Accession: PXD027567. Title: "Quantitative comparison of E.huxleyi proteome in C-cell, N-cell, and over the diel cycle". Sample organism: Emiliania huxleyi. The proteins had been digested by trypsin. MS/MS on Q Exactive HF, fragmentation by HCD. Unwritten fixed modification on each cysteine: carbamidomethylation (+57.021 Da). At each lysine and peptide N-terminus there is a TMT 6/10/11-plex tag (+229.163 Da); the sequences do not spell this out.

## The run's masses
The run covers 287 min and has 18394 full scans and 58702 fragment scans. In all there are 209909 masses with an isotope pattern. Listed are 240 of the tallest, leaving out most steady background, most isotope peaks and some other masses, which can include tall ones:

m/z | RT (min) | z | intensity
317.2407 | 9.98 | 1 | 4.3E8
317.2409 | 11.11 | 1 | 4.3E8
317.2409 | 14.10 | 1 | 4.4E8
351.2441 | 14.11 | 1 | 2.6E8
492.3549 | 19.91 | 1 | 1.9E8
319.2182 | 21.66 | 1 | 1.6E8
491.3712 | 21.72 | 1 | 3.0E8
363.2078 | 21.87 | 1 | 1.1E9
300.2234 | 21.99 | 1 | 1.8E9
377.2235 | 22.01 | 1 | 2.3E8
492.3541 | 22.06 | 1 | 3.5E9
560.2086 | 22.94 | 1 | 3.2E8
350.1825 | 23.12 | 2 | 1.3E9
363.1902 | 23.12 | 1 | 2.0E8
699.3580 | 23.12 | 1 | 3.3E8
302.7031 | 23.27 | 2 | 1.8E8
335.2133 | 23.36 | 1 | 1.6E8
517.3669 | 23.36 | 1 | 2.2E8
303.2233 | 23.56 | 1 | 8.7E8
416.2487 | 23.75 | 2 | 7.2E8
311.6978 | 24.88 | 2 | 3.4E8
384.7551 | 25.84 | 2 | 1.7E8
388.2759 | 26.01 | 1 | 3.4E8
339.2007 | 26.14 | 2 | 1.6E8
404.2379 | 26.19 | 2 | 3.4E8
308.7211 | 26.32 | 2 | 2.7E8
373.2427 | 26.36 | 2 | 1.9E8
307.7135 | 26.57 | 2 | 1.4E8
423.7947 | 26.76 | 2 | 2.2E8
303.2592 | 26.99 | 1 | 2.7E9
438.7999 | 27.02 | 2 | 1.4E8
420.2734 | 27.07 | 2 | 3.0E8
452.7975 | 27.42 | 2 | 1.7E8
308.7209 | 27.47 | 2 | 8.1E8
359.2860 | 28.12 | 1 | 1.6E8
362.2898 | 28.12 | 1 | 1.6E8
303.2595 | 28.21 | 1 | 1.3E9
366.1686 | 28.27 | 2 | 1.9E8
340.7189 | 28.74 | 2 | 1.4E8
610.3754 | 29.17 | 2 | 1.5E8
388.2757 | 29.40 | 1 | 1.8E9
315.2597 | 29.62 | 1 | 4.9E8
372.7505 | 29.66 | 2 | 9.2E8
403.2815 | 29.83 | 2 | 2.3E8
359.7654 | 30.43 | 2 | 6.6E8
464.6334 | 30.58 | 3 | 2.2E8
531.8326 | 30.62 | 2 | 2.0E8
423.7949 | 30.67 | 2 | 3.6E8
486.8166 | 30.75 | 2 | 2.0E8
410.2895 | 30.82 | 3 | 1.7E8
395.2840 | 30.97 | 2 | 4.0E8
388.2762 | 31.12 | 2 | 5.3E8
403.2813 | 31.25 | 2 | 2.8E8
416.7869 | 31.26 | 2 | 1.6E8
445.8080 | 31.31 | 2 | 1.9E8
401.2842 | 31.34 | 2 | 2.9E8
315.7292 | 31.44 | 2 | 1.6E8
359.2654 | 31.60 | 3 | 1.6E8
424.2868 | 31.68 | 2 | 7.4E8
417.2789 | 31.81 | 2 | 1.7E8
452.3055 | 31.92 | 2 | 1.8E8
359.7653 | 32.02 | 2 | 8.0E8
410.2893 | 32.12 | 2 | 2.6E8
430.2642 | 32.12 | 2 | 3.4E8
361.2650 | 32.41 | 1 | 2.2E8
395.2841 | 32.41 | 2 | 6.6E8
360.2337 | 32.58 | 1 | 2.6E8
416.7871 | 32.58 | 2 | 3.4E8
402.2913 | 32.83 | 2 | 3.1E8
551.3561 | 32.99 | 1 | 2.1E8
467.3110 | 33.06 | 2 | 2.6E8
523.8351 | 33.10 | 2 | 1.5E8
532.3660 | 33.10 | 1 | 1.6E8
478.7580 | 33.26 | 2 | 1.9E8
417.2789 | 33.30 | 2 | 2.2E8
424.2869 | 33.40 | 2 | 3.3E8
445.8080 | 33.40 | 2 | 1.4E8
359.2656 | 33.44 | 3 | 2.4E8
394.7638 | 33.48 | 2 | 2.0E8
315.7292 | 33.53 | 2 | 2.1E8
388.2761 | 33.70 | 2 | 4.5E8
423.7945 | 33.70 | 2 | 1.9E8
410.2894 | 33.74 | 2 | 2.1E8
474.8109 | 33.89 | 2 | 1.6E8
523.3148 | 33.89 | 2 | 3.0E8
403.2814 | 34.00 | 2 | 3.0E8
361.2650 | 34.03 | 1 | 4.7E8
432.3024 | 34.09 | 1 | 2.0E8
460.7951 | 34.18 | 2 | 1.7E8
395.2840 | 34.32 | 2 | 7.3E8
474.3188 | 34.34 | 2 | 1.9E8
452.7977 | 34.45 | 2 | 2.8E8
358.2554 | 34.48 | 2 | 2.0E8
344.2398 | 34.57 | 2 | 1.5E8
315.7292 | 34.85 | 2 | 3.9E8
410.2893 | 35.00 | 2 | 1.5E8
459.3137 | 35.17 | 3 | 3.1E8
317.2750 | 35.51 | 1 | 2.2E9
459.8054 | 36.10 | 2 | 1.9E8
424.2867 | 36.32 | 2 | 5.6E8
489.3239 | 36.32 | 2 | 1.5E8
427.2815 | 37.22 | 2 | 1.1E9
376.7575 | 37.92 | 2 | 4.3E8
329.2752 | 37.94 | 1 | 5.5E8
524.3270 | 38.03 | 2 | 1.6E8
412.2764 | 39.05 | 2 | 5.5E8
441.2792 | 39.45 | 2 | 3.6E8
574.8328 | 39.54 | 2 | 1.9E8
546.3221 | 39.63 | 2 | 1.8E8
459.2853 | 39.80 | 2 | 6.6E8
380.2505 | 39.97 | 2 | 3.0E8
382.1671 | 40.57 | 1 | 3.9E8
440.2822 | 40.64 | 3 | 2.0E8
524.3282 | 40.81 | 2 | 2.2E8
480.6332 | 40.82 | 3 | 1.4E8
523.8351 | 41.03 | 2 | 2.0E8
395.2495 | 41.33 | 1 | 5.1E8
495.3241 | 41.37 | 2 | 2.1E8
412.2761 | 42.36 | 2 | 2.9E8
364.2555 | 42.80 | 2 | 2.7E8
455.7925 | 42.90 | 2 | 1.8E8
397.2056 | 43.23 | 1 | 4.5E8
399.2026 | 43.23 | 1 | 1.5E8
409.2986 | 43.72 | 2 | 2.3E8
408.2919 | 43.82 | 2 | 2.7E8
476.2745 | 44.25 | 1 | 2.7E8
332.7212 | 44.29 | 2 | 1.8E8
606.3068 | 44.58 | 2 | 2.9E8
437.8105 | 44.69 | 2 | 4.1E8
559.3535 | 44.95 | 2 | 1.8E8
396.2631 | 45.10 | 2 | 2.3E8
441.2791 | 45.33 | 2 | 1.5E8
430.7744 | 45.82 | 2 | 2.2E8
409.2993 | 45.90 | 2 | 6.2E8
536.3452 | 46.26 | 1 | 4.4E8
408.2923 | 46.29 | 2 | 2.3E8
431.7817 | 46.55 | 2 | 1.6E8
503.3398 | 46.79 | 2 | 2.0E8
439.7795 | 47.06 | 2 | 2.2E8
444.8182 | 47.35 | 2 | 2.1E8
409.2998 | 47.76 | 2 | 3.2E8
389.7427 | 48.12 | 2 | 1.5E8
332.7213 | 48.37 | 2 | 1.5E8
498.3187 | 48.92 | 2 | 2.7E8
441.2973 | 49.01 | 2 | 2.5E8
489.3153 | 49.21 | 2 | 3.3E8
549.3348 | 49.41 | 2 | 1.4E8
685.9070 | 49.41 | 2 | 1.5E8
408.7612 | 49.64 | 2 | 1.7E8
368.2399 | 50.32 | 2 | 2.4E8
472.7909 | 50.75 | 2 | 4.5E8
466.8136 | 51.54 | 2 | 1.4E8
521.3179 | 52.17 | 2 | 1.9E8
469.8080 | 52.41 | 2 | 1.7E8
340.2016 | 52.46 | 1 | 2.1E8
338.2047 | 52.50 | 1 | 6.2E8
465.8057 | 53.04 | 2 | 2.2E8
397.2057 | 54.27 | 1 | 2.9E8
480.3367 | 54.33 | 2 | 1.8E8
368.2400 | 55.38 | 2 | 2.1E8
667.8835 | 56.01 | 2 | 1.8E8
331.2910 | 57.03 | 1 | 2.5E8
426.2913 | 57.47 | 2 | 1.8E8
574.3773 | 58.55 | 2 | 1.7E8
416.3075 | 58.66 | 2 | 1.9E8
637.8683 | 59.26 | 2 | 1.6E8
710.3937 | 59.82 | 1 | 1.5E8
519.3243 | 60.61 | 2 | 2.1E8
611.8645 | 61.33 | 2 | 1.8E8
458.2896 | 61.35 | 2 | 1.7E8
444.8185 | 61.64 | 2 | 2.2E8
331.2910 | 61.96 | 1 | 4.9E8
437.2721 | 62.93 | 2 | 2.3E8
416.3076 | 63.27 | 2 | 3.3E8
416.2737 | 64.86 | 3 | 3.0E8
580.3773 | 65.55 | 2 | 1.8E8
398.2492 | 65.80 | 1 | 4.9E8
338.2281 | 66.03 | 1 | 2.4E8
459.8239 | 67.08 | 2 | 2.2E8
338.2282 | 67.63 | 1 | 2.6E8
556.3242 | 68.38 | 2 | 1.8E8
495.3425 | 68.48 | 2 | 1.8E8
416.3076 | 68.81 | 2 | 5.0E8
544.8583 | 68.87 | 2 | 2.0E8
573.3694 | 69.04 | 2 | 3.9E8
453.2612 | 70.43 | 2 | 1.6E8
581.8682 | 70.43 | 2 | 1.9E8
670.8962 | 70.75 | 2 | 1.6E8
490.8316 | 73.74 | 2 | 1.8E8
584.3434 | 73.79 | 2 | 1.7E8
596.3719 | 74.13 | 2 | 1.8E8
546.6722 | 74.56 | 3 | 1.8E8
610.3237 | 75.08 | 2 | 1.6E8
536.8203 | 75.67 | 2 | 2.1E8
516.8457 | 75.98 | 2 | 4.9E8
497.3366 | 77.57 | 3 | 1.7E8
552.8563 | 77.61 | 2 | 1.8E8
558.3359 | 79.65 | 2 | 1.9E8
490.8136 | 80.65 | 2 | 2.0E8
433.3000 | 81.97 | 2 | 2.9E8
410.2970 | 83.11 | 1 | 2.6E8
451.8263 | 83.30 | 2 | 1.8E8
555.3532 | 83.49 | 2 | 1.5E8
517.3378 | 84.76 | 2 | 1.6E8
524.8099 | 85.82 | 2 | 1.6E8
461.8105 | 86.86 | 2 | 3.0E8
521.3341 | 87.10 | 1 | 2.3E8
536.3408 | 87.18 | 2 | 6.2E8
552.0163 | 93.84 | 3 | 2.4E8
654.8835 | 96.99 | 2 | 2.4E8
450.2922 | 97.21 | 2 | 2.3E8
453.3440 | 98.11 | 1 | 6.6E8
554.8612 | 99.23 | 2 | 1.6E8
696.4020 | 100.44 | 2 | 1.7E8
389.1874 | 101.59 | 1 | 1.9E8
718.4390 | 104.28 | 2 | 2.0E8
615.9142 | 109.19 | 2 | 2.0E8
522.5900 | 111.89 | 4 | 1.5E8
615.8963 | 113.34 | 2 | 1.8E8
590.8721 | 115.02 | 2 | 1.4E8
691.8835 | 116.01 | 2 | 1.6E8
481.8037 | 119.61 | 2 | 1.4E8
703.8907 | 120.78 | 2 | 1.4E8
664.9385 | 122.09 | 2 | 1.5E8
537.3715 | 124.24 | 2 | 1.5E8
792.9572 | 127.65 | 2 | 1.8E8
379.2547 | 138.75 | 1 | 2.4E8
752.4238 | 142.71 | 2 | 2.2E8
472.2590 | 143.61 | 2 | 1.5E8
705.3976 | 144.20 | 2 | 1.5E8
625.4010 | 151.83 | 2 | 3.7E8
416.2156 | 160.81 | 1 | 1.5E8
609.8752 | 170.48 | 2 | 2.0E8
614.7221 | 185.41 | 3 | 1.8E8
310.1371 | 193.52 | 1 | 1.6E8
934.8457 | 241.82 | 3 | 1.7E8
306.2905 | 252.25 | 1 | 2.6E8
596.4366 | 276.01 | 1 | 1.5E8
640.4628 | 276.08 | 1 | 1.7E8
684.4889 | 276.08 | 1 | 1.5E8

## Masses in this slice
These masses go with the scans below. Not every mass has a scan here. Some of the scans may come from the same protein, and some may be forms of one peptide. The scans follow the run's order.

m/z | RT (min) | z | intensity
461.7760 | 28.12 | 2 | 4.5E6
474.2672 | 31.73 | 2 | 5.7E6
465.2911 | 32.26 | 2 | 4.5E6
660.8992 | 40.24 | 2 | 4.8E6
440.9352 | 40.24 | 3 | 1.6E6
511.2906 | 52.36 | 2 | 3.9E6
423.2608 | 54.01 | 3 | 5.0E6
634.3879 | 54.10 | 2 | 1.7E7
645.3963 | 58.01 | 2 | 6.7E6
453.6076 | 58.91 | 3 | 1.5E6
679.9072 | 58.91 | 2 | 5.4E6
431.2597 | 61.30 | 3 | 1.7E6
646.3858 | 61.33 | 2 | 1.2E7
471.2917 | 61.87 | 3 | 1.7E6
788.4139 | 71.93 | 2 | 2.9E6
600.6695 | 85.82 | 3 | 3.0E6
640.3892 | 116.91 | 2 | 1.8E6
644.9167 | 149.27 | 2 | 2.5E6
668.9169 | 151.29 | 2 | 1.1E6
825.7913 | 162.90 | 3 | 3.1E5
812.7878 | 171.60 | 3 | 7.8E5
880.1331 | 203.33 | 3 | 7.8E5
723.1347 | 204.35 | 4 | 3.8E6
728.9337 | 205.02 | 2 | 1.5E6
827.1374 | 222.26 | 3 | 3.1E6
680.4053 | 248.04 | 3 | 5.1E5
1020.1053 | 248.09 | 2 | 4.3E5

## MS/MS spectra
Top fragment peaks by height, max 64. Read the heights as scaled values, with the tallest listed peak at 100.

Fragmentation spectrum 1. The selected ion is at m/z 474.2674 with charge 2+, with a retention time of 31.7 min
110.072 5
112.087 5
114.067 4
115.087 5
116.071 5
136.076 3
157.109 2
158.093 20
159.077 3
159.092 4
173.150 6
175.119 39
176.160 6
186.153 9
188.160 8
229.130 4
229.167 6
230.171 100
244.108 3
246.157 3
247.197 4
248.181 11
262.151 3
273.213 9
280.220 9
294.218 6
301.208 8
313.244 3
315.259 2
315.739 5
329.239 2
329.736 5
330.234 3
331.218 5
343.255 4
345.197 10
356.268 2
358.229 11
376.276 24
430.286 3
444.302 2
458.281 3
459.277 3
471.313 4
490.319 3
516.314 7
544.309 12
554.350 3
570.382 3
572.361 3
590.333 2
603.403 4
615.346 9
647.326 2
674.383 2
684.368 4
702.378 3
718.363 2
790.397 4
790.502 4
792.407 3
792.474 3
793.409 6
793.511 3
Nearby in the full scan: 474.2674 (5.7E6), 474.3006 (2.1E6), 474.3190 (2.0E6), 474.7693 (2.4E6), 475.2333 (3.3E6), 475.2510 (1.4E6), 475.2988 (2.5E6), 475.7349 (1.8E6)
Identified fragments: y_1+ +R at 175.119, y_2+ +A at 246.157, y_6+ at 647.326, b_1+ +A at 301.208, b_3+ +WG at 544.309, b_4+ +A at 615.346, b_5+ +S at 702.378, y_1-H2O+ at 157.109, y_1-NH3+ at 158.093, y_2-NH3+ at 229.130, b_5-H2O+ at 684.368, a_1+ at 273.213, a_3+ at 516.314, a_5+ at 674.383, Imm-R-NH3 at 112.087, Imm-W at 159.092, tag ion at 230.171
Call: AWGASAR
Estimated probability: 60%

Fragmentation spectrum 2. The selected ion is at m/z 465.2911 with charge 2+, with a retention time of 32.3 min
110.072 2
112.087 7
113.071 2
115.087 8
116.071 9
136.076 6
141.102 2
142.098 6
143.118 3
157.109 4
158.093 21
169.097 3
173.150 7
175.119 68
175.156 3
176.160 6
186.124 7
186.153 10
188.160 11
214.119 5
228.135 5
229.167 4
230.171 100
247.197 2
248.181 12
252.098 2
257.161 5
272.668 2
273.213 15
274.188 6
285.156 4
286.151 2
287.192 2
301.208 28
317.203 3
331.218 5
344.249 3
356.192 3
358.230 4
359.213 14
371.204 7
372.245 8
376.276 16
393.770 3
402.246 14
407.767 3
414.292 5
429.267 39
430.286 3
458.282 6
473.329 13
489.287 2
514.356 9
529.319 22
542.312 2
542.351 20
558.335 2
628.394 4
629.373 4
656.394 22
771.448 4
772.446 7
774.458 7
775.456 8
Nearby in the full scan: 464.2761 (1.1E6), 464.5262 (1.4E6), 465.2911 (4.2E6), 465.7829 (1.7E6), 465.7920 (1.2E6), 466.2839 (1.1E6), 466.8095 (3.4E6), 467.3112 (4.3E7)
Identified fragments: y_1+ +R at 175.119, y_2+ +V at 274.188, y_5+ +GIN at 558.335, y_6+ +A at 629.373, b_1+ +A at 301.208, b_2+ +A at 372.245, b_3+ +G at 429.267, b_4+ +I at 542.351, b_5+ +N at 656.394, y_1-H2O+ at 157.109, y_1-NH3+ at 158.093, y_2-NH3+ at 257.161, y_3-NH3+ at 371.204, a_1+ at 273.213, a_2+ at 344.249, a_4+ at 514.356, internal GIN at 285.156, internal AGIN at 356.192, Imm-R-NH3 at 112.087, tag ion at 230.171
Call: AAGINVR
Estimated probability: 75%

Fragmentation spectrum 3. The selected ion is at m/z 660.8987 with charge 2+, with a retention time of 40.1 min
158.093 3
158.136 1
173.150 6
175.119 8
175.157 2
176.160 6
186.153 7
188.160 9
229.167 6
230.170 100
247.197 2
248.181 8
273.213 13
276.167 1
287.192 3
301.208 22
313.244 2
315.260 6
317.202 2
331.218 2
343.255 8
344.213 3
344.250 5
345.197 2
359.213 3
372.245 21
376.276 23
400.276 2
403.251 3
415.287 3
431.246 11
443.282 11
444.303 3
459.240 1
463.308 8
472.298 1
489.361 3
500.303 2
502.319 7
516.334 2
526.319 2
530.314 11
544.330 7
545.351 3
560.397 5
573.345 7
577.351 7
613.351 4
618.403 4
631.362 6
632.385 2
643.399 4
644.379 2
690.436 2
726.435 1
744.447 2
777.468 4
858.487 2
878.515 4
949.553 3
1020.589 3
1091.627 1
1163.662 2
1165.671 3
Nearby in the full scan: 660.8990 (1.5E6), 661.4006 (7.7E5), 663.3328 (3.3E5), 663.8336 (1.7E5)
Identified fragments: y_1+ +K at 376.276, y_2+ +S at 463.308, y_3+ +N at 577.351, y_4+ +L at 690.436, y_5+ +S at 777.468, y_6+ +T at 878.515, y_7+ +A at 949.553, y_8+ +A at 1020.589, b_1+ +A at 301.208, b_2+ +A at 372.245, b_3+ +A at 443.282, b_4+ +T at 544.330, b_5+ +S at 631.362, b_6+ +L at 744.447, b_7+ +N at 858.487, y_6-NH3++ at 431.246, b_4-H2O+ at 526.319, b_5-H2O+ at 613.351, b_6-H2O+ at 726.435, a_1+ at 273.213, a_2+ at 344.250, a_3+ at 415.287, a_4+ at 516.334, tag ion at 230.170
Call: AAATSLNSK
Estimated probability: 99%

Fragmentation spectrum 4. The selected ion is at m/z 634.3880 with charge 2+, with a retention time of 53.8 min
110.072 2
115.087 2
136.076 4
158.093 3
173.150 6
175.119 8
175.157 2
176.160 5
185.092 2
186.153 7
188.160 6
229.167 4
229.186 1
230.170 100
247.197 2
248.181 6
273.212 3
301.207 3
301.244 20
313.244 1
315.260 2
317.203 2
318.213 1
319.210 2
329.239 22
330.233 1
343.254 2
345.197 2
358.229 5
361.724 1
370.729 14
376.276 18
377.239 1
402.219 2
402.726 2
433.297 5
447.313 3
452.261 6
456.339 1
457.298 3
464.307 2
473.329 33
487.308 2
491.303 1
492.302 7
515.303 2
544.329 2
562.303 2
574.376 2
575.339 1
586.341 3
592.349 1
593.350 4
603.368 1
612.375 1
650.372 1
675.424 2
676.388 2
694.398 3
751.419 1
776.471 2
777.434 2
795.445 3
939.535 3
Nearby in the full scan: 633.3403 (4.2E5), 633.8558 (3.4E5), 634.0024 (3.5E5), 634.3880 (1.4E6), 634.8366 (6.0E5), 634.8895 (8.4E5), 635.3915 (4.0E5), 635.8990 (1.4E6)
Identified fragments: y_1+ +K at 376.276, y_2+ +P at 473.329, y_3+ +T at 574.376, y_4+ +T at 675.424, y_5+ +T at 776.471, y_6+ +Y at 939.535, b_1+ +V at 329.239, b_2+ +Y at 492.302, b_3+ +T at 593.350, b_4+ +T at 694.398, b_5+ +T at 795.445, b_3-H2O+ at 575.339, b_4-H2O+ at 676.388, b_5-H2O+ at 777.434, a_1+ at 301.244, a_2+ at 464.307, Imm-Y at 136.076, tag ion at 230.170
Call: VYTTTPK
Estimated probability: 99%

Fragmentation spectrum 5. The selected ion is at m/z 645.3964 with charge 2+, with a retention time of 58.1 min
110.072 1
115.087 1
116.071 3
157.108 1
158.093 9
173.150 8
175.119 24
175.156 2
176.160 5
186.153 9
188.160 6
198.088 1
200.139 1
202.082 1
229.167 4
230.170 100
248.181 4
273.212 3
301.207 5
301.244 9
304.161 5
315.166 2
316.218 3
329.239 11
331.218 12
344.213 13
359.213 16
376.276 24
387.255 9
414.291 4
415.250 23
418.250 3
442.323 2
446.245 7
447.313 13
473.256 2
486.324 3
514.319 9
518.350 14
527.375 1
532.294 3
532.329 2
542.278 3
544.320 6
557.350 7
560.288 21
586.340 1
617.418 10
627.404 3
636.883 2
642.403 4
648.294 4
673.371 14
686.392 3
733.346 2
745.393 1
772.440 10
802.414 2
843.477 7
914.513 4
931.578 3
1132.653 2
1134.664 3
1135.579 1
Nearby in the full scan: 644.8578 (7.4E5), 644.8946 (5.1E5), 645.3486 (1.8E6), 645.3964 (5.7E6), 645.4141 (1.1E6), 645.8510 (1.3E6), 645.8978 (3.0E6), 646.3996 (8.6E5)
Identified fragments: y_1+ +K at 376.276, y_2+ +A at 447.313, y_3+ +A at 518.350, y_4+ +V at 617.418, y_7+ +SNI at 931.578, b_1+ +E at 359.213, b_2+ +S at 446.245, b_3+ +N at 560.288, b_4+ +I at 673.371, b_5+ +V at 772.440, b_6+ +A at 843.477, b_7+ +A at 914.513, b_3-H2O+ at 542.278, a_1+ at 331.218, a_2+ at 418.250, a_3+ at 532.294, precursor-NH3++ at 636.883, internal SNI at 315.166, tag ion at 230.170
Call: ESNIVAAK
Estimated probability: 95%

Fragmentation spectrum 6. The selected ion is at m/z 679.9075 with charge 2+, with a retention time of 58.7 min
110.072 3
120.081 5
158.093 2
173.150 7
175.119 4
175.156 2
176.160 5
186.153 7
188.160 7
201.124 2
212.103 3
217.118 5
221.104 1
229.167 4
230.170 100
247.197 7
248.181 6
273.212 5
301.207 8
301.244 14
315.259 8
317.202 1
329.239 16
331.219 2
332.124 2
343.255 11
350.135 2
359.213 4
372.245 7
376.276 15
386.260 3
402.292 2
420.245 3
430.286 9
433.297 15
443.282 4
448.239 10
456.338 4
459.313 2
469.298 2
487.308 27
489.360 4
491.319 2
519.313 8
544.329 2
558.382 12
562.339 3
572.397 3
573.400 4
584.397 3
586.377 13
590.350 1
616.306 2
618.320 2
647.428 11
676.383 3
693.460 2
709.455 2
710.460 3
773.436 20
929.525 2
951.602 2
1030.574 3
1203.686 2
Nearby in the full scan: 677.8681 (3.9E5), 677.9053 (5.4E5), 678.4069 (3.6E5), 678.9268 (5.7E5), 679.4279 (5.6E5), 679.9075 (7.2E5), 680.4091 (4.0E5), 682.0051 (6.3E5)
Identified fragments: y_1+ +K at 376.276, y_2+ +G at 433.297, y_3+ +E at 562.339, y_4+ +N at 676.383, y_5+ +P at 773.436, y_7+ +GV at 929.525, y_8+ +T at 1030.574, b_1+ +V at 329.239, b_2+ +T at 430.286, b_3+ +G at 487.308, b_4+ +V at 586.377, y_3-H2O+ at 544.329, b_3-H2O+ at 469.298, a_1+ at 301.244, a_2+ at 402.292, a_3+ at 459.313, a_4+ at 558.382, tag ion at 230.170
Call: VTGVPNEGK
Estimated probability: 99%

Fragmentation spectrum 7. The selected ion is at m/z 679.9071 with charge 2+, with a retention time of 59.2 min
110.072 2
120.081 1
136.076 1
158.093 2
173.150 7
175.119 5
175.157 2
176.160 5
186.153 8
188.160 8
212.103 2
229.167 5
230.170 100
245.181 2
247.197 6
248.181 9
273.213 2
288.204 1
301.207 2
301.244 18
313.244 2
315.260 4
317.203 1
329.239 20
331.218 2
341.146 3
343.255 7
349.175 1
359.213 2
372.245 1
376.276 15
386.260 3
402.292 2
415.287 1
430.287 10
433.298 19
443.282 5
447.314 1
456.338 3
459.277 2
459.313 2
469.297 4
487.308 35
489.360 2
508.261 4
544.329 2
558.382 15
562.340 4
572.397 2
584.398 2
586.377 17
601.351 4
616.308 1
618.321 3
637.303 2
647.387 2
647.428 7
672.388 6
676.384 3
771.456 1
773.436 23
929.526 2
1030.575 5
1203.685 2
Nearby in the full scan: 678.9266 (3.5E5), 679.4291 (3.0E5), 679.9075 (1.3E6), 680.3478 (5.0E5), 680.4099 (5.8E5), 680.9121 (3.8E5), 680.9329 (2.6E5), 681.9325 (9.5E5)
The same precursor as scan 6. Shared peaks include that scan's b_4+, y_1+, y_2+, y_3+, y_4+, y_5+, y_7+ and y_8+.
Identified fragments: y_1+ +K at 376.276, y_2+ +G at 433.298, y_3+ +E at 562.340, y_4+ +N at 676.384, y_5+ +P at 773.436, y_7+ +GV at 929.526, y_8+ +T at 1030.575, b_1+ +V at 329.239, b_2+ +T at 430.287, b_3+ +G at 487.308, b_4+ +V at 586.377, y_2-H2O+ at 415.287, y_3-H2O+ at 544.329, b_3-H2O+ at 469.297, a_1+ at 301.244, a_2+ at 402.292, a_3+ at 459.313, a_4+ at 558.382, internal PN at 212.103, internal PNE at 341.146, tag ion at 230.170
Call: VTGVPNEGK
Estimated probability: 99%

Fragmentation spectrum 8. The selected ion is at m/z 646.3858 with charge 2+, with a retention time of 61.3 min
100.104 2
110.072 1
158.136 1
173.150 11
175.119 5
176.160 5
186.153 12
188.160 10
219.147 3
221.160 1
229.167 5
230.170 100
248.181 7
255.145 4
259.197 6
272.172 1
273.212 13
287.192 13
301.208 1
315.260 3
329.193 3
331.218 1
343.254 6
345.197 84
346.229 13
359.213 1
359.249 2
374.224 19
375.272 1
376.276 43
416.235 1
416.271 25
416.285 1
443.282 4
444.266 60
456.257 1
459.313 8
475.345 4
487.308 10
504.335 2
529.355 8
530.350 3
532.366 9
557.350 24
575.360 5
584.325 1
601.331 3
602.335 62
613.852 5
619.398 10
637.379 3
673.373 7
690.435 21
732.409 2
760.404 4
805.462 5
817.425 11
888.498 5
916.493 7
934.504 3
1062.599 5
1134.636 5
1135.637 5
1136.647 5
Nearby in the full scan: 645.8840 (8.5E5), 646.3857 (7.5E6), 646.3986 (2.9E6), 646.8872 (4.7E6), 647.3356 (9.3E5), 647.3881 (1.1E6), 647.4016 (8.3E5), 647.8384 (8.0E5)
Identified fragments: y_1+ +K at 376.276, y_2+ +V at 475.345, y_3+ +G at 532.366, y_4+ +S at 619.398, y_5+ +A at 690.435, y_6+ +D at 805.462, b_1+ +G at 287.192, b_2+ +S at 374.224, b_3+ +L at 487.308, b_4+ +D at 602.335, b_5+ +A at 673.373, b_6+ +S at 760.404, b_7+ +G at 817.425, b_8+ +V at 916.493, y_1-NH3+ at 359.249, b_4-H2O+ at 584.325, a_1+ at 259.197, a_2+ at 346.229, a_3+ at 459.313, a_6+ at 732.409, a_8+ at 888.498, precursor-H2O++ at 637.379, tag ion at 230.170
Call: GSLDASGVK
Estimated probability: 99%

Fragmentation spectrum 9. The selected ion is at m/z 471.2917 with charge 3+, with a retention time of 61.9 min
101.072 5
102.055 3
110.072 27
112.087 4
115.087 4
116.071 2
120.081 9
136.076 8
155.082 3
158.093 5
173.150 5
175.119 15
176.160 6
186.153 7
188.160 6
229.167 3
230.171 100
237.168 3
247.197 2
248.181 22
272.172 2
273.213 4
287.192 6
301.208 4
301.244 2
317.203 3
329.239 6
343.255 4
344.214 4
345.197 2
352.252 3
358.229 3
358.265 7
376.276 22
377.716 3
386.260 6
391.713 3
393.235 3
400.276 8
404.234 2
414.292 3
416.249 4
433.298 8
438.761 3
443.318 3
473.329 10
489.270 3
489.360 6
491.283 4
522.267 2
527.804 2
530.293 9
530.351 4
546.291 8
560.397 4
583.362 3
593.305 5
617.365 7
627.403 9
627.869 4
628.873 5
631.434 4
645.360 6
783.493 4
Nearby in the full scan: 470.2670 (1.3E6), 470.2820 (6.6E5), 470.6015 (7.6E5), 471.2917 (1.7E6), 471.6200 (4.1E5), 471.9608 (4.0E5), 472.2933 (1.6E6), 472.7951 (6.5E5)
Identified fragments: y_1+ +K at 376.276, y_2+ +P at 473.329, y_2++ at 237.168, y_3+ +G at 530.351, y_4+ +P at 627.403, b_1+ +W at 416.249, b_2+ +N at 530.293, b_4++ +VR at 393.235, y_1-H2O+ at 358.265, Imm-R-NH3 at 112.087, tag ion at 230.171
Call: WNVRPGPK
Estimated probability: 99%

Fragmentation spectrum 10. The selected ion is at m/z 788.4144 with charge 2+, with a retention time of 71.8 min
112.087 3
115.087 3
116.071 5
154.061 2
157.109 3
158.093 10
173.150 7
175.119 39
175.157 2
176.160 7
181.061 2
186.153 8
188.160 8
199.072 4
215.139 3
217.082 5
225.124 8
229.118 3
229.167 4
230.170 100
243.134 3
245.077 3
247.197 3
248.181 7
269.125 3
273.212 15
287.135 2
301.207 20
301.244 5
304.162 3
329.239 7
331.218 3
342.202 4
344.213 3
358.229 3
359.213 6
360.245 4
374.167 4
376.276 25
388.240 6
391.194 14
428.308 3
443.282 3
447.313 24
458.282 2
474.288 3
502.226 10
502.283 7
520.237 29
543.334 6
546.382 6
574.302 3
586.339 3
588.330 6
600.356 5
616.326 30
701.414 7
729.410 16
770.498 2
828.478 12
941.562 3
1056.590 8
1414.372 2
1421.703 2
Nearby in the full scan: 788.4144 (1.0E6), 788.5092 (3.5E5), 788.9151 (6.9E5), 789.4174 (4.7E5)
Identified fragments: y_1+ +R at 175.119, y_2+ +E at 304.162, y_3+ +S at 391.194, y_4+ +E at 520.237, b_1+ +A at 301.207, b_2+ +S at 388.240, b_3+ +N at 502.283, b_4+ +N at 616.326, b_5+ +L at 729.410, b_6+ +V at 828.478, b_7+ +L at 941.562, b_8+ +D at 1056.590, y_1-H2O+ at 157.109, y_1-NH3+ at 158.093, y_2-NH3+ at 287.135, y_3-NH3+ at 374.167, y_4-H2O+ at 502.226, a_1+ at 273.212, a_2+ at 360.245, a_3+ at 474.288, a_4+ at 588.330, a_5+ at 701.414, internal ES-H2O at 199.072, internal ES at 217.082, internal LD at 229.118, internal DE at 245.077, Imm-R-NH3 at 112.087, tag ion at 230.170
Call: ASNNLVLDESER
Estimated probability: 99%

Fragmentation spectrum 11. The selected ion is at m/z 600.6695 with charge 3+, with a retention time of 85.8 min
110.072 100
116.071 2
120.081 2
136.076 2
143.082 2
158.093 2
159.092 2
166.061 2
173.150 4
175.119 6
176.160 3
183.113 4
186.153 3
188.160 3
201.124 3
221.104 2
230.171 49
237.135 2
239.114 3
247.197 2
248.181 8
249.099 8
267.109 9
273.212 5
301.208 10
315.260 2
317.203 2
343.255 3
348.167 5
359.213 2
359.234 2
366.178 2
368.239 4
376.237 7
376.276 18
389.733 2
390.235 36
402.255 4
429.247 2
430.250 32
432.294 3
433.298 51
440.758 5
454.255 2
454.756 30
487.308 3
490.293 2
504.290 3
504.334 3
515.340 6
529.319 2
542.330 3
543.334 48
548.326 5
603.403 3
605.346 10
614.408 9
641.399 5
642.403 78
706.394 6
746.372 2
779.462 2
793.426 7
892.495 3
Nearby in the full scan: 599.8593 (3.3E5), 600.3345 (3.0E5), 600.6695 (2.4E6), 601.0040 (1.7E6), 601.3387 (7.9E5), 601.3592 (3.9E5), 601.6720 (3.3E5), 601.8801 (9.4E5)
Identified fragments: y_1+ +K at 376.276, y_2+ +G at 433.298, y_3+ +D at 548.326, y_4+ +G at 605.346, y_5+ +T at 706.394, y_6+ +S at 793.426, y_7+ +V at 892.495, b_1+ +A at 301.208, b_2+ +E at 430.250, b_3+ +L at 543.334, b_4+ +V at 642.403, b_5+ +H at 779.462, b_5++ at 390.235, b_6++ +E at 454.756, b_7++ +V at 504.290, a_1+ at 273.212, a_2+ at 402.255, a_3+ at 515.340, a_4+ at 614.408, internal VH at 237.135, internal HE-CO at 239.114, internal HE-H2O at 249.099, internal HE at 267.109, internal VHE-H2O at 348.167, internal VHE at 366.178, Imm-H at 110.072, tag ion at 230.171
Call: AELVHEVSTGDGK
Estimated probability: 99%

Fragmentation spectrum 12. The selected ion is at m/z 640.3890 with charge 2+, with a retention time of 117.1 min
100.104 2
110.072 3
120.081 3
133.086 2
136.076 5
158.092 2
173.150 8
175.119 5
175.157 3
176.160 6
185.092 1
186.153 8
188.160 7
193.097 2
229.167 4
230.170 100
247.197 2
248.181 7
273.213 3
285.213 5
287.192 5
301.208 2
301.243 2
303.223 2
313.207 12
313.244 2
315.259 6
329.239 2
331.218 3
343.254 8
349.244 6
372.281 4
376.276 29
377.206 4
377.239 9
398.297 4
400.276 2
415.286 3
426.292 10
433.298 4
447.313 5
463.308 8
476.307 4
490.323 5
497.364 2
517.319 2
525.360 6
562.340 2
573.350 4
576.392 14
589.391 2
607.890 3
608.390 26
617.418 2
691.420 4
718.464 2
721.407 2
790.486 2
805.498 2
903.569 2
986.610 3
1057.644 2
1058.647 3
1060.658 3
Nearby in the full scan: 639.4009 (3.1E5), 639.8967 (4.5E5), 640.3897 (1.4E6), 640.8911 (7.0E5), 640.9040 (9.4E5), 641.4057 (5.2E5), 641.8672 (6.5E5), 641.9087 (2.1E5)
Identified fragments: y_1+ +K at 376.276, y_2+ +S at 463.308, y_3+ +L at 576.392, y_4+ +D at 691.420, y_5+ +V at 790.486, y_6+ +L at 903.569, b_1+ +M[Oxidation] at 377.206, b_2-CH4SO+ at 426.292, b_3-CH4SO+ at 525.360, precursor-CH4SO++ at 608.390, tag ion at 230.170
Call: M[Oxidation]LVDLSK
Estimated probability: 99%
Probable co-eluting peptide: FVSTGLAK [z=2] - y_2+ at 447.313, b_2+ at 476.307, y_4+ at 617.418, y_5+ at 718.464, b_5+ at 721.407, y_6+ at 805.498

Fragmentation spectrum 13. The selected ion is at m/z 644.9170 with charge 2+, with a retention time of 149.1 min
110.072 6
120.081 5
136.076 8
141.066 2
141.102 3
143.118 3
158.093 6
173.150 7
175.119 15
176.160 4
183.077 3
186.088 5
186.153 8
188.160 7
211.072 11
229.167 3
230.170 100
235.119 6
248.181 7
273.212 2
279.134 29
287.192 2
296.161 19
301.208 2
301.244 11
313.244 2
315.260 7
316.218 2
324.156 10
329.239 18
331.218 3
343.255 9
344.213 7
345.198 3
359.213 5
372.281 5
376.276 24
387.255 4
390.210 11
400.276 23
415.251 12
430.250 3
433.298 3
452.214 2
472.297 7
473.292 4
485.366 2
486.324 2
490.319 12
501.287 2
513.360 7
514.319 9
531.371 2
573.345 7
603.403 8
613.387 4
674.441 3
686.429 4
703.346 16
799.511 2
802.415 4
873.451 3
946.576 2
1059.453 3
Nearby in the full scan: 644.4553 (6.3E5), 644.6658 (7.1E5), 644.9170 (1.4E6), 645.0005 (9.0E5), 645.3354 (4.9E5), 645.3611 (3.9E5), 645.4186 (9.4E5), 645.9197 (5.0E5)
Identified fragments: y_1+ +K at 376.276, y_2+ +N at 490.319, y_3+ +I at 603.403, y_6+ +ETL at 946.576, b_1+ +I at 343.255, b_2+ +E at 472.297, b_3+ +T at 573.345, b_4+ +L at 686.429, b_5+ +I at 799.511, y_2-NH3+ at 473.292, a_1+ at 315.260, tag ion at 230.170
Call: IETLINK
Estimated probability: 99%

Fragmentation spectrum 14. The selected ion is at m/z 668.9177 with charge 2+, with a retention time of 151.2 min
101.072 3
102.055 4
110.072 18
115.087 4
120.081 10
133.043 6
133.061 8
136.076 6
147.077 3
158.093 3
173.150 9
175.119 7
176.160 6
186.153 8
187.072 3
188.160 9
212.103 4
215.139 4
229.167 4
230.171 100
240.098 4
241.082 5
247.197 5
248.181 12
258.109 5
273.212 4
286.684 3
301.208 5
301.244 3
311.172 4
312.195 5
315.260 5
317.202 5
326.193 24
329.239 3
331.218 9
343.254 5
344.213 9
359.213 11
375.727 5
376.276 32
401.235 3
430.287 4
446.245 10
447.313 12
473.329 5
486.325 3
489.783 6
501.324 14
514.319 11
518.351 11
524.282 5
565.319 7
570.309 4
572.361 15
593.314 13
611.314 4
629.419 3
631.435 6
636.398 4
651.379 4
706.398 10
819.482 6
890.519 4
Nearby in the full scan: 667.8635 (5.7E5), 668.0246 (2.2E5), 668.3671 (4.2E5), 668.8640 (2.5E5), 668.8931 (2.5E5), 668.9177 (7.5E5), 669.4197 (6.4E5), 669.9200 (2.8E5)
Identified fragments: y_1+ +K at 376.276, y_2+ +A at 447.313, y_3+ +A at 518.351, y_4+ +L at 631.435, b_1+ +E at 359.213, b_2+ +S at 446.245, b_3+ +F at 593.314, b_4+ +L at 706.398, b_5+ +L at 819.482, b_6+ +A at 890.519, y_2-NH3+ at 430.287, y_3-NH3+ at 501.324, a_1+ at 331.218, a_3+ at 565.319, Imm-E at 102.055, Imm-F at 120.081, tag ion at 230.171
Call: ESFLLAAK
Estimated probability: 99%

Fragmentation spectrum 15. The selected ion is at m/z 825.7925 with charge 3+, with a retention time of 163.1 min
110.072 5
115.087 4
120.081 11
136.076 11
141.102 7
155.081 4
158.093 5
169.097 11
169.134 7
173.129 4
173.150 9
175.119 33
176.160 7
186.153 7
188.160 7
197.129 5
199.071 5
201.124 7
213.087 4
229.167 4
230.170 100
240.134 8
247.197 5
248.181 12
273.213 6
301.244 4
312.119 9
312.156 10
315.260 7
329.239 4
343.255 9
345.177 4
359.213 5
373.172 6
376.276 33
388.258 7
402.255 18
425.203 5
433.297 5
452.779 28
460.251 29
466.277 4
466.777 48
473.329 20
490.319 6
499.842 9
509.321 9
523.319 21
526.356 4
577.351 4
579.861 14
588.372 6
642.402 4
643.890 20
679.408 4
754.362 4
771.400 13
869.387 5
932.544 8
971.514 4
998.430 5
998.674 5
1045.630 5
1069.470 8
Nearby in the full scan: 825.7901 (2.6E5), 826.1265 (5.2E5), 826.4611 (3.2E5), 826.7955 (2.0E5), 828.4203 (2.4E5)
Identified fragments: y_1+ +R at 175.119, y_4+ +LGD at 460.251, y_7+ +PVD at 771.400, y_9+ +SI at 971.514, b_3++ +KSE at 402.255, b_4+ +E at 932.544, b_4++ at 466.777, b_5+ +I at 1045.630, b_5++ at 523.319, b_6++ +L at 579.861, b_7++ +Q at 643.890, b_8++ +A at 679.408, y_1-NH3+ at 158.093, internal PVD at 312.156, tag ion at 230.170
Call: KSEEILQAM[Oxidation]SIPVDLGDR
Estimated probability: 99%

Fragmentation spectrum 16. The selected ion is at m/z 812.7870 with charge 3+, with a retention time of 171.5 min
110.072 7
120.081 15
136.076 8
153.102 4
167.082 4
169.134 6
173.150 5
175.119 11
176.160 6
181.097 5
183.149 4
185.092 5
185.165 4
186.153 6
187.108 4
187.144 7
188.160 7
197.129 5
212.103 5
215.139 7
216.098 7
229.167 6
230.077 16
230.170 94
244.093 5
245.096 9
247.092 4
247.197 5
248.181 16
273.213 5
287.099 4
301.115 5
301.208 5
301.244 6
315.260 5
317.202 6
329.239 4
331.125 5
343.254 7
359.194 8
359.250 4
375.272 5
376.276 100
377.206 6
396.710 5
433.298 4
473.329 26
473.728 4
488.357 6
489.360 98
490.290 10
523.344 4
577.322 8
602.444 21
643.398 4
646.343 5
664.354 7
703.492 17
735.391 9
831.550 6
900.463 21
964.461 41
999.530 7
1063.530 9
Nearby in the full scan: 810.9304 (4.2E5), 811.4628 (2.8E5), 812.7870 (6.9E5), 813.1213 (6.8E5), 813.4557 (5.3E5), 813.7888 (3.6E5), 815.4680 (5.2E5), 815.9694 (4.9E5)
Identified fragments: y_1+ +K at 376.276, y_2+ +L at 489.360, y_3+ +I at 602.444, y_4+ +T at 703.492, y_6+ +GA at 831.550, b_1+ +M[Oxidation] at 377.206, b_2+ +I at 490.290, b_3+ +S at 577.322, b_4+ +S at 664.354, b_5+ +A at 735.391, b_8+ +GGD at 964.461, b_9+ +V at 1063.530, y_1-NH3+ at 359.250, b_4-H2O+ at 646.343, b_8-CH4SO+ at 900.463, b_9-CH4SO+ at 999.530, internal IT-CO at 187.144, internal IT-H2O at 197.129, internal IT at 215.139, internal TN at 216.098, internal ND at 230.077, internal DGA at 244.093, internal NDG at 287.099, internal AGGD at 301.115, internal TND at 331.125, internal ISSA at 359.194, tag ion at 230.170
Call: M[Oxidation]ISSAGGDVVITNDGATILK
Estimated probability: 99%

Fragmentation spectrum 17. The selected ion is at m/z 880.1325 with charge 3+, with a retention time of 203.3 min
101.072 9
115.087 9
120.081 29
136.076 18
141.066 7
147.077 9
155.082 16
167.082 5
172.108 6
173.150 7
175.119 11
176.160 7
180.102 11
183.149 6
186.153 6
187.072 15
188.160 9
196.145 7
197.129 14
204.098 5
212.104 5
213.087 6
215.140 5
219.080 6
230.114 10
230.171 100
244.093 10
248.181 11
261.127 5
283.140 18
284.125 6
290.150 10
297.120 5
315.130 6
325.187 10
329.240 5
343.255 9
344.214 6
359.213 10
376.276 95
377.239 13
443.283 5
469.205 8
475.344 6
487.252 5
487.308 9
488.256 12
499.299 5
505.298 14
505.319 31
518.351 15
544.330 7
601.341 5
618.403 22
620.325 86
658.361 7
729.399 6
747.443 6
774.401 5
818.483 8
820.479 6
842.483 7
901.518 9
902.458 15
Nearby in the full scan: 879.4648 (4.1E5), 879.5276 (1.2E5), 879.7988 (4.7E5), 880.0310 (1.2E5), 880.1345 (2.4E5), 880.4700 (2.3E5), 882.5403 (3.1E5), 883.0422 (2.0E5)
Identified fragments: y_1+ +K at 376.276, y_2+ +E at 505.319, y_3+ +L at 618.403, y_4+ +E at 747.443, y_5+ +A at 818.483, b_1+ +F at 377.239, b_2+ +Q at 505.298, b_3+ +D at 620.325, b_5+ +PG at 774.401, b_6+ +Q at 902.458, y_2-H2O+ at 487.308, y_6-CH4SO+ at 901.518, internal PGQ at 283.140, internal QAD at 315.130, internal PGQAD at 469.205, Imm-Q at 101.072, Imm-F at 120.081, tag ion at 230.171
Call: FQDPGQADQLTQIM[Oxidation]AELEK isolated at M+2
Estimated probability: 99%

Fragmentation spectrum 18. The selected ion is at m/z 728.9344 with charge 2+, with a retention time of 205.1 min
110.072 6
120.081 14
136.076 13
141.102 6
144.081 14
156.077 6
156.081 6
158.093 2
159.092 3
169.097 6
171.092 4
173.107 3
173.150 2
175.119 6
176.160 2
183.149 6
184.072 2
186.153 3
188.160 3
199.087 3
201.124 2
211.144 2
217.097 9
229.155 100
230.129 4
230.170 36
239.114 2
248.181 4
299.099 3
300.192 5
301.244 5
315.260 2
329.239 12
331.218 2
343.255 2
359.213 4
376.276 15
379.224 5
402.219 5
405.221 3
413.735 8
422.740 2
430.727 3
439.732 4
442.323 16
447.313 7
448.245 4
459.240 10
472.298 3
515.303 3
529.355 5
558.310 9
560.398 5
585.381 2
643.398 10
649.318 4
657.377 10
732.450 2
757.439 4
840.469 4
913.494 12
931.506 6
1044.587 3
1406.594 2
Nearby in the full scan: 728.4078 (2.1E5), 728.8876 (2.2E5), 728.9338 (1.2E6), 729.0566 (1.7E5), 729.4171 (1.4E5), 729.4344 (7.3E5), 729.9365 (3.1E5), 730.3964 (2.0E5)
Identified fragments: y_2+ +PL at 229.155, y_3+ +A at 300.192, b_1+ +V at 329.239, b_2+ +I at 442.323, b_3+ +S at 529.355, b_4+ +N at 643.398, b_5+ +N at 757.439, b_7+ +SS at 931.506, b_8+ +L at 1044.587, y_2-H2O+ at 211.144, b_7-H2O+ at 913.494, a_1+ at 301.244, tag ion at 230.170
Call: VISNNSSLLAPL
Estimated probability: 99%

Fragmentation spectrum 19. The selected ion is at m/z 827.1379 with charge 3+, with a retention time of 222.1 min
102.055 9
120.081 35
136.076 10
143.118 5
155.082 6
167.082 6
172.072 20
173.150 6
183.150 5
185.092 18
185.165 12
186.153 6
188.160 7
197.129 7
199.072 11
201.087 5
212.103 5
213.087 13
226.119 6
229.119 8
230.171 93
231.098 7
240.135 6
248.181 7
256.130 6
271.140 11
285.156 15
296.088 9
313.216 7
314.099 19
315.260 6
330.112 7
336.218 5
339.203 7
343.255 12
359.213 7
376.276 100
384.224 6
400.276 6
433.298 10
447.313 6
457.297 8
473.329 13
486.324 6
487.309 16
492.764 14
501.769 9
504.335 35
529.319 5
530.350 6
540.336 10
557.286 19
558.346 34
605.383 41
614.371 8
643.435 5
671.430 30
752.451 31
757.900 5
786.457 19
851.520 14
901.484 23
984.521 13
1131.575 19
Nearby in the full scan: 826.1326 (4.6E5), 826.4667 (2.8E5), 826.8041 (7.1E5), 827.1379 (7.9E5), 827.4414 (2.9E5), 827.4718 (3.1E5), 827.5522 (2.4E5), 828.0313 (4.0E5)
Identified fragments: y_1+ +K at 376.276, y_2+ +Q at 504.335, y_3+ +T at 605.383, y_4+ +F at 752.451, y_5+ +V at 851.520, b_1+ +L at 343.255, b_2+ +G at 400.276, b_3+ +G at 457.297, b_4+ +T at 558.346, b_5+ +I at 671.430, b_6+ +D at 786.457, b_7+ +D at 901.484, b_9+ +TE at 1131.575, y_2-H2O+ at 486.324, y_2-NH3+ at 487.309, b_4-H2O+ at 540.336, b_8-H2O+ at 984.521, a_1+ at 315.260, a_4+ at 530.350, a_5+ at 643.435, internal NG at 172.072, internal TE-H2O at 213.087, internal ID at 229.119, internal TE at 231.098, internal VNG at 271.140, internal NGL at 285.156, internal LVNG at 384.224, Imm-E at 102.055, Imm-F at 120.081, tag ion at 230.171
Call: LGGTIDDTELVNGLVFTQK isolated at M+1
Estimated probability: 99%

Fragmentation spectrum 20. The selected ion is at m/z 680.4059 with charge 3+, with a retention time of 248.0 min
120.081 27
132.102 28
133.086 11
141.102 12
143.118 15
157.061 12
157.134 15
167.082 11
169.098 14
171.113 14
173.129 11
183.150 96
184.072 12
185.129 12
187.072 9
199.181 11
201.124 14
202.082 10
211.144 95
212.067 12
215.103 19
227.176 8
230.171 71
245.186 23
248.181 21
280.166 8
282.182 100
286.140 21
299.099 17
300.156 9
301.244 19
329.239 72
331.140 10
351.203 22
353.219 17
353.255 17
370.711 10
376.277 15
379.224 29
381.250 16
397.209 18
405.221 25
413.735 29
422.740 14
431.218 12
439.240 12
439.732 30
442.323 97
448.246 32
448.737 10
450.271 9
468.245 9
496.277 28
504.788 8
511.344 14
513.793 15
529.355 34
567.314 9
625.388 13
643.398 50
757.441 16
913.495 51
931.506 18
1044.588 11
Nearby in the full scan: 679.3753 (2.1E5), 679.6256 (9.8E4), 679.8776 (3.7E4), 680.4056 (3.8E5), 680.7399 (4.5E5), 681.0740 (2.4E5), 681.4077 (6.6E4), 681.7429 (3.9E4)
Compared with scan 18, this peptide measures about 582.34 Da heavier. The peaks in common include scan 18's b_1+, b_2+, b_3+, b_4+, b_5+, b_7+ and b_8+.
Identified fragments: y_1+ +L at 132.102, y_2+ +L at 245.186, b_1+ +V at 329.239, b_2+ +I at 442.323, b_3+ +S at 529.355, b_4+ +N at 643.398, b_5+ +N at 757.441, b_7+ +SS at 931.506, b_8+ +L at 1044.588, y_2-H2O+ at 227.176, b_3-H2O+ at 511.344, b_4-H2O+ at 625.388, b_7-H2O+ at 913.495, a_1+ at 301.244, internal LAP at 282.182, internal AVD at 286.140, internal DAL at 300.156, internal APLA at 353.219, internal PLAV at 381.250, internal PLAVD at 496.277, internal PLAVDA at 567.314, tag ion at 230.171
Call: VISNNSSLLAPLAVDALL
Estimated probability: 99%

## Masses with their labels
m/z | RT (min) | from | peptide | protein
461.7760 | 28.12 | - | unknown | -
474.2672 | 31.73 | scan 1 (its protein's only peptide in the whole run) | AWGASAR (uncertain) | Helicase ATP-binding domain-containing protein (R1D680), if the peptide is right (rests on one peptide)
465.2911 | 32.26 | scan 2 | AAGINVR (uncertain) | T-complex protein 1 subunit delta (R1ETU1), if the peptide is right
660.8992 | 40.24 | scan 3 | AAATSLNSK | T-complex protein 1 subunit delta (R1ETU1)
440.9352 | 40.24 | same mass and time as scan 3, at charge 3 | AAATSLNSK | T-complex protein 1 subunit delta (R1ETU1)
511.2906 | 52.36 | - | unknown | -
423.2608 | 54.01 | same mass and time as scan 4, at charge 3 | VYTTTPK | rps12
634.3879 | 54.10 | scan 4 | VYTTTPK | rps12
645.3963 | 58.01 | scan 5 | ESNIVAAK | T-complex protein 1 subunit delta (R1ETU1)
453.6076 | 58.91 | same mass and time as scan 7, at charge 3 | VTGVPNEGK | T-complex protein 1 subunit delta (R1ETU1)
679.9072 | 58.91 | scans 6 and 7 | VTGVPNEGK | T-complex protein 1 subunit delta (R1ETU1)
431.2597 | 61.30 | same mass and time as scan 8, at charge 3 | GSLDASGVK | rps12
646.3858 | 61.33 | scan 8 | GSLDASGVK | rps12
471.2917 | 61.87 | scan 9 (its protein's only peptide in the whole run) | WNVRPGPK | proline--tRNA ligase (R1E345) (rests on one peptide)
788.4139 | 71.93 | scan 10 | ASNNLVLDESER | T-complex protein 1 subunit delta (R1ETU1)
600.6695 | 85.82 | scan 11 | AELVHEVSTGDGK | T-complex protein 1 subunit delta (R1ETU1)
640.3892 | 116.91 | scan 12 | M[Oxidation]LVDLSK | T-complex protein 1 subunit delta (R1ETU1)
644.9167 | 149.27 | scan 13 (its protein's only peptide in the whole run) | IETLINK | Uncharacterized protein (A0A7S3WGX5) (rests on one peptide)
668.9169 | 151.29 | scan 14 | ESFLLAAK | T-complex protein 1 subunit delta (R1ETU1)
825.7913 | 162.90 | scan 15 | KSEEILQAM[Oxidation]SIPVDLGDR | T-complex protein 1 subunit delta (R1ETU1)
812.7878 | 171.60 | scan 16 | M[Oxidation]ISSAGGDVVITNDGATILK | T-complex protein 1 subunit delta (R1ETU1)
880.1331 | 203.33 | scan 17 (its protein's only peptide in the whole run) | FQDPGQADQLTQIM[Oxidation]AELEK isolated at M+2 | Uncharacterized protein (A0A7S3WGX5) (rests on one peptide)
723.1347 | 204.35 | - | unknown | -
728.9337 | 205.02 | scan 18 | VISNNSSLLAPL | T-complex protein 1 subunit delta (R1ETU1)
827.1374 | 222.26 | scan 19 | LGGTIDDTELVNGLVFTQK isolated at M+1 | T-complex protein 1 subunit delta (R1ETU1)
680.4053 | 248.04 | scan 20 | VISNNSSLLAPLAVDALL | T-complex protein 1 subunit delta (R1ETU1)
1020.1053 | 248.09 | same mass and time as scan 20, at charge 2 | VISNNSSLLAPLAVDALL | T-complex protein 1 subunit delta (R1ETU1)

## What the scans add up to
- Scans 3, 5, 6, 7, 10, 11, 12, 14, 15, 16, 18, 19 and 20: 12 peptides of T-complex protein 1 subunit delta (EMIHUDRAFT_463324, R1ETU1). These scans cover residues 26-33, 51-70, 107-113, 143-168, 174-200, 222-240, 369-381, 385-393 and 395-406 of its 553 residues. Scan 2 may belong here too.
- Scans 4 and 8: 2 peptides of Small ribosomal subunit protein uS12c (rps12, Q4G344). These scans cover residues 37-43 and 100-108 of its 125 residues.
- Scans 13 and 17: 2 peptides of Uncharacterized protein (EHUX00137_LOCUS21555, A0A7S3WGX5). These scans cover residues 155-173 and 192-198 of its 223 residues.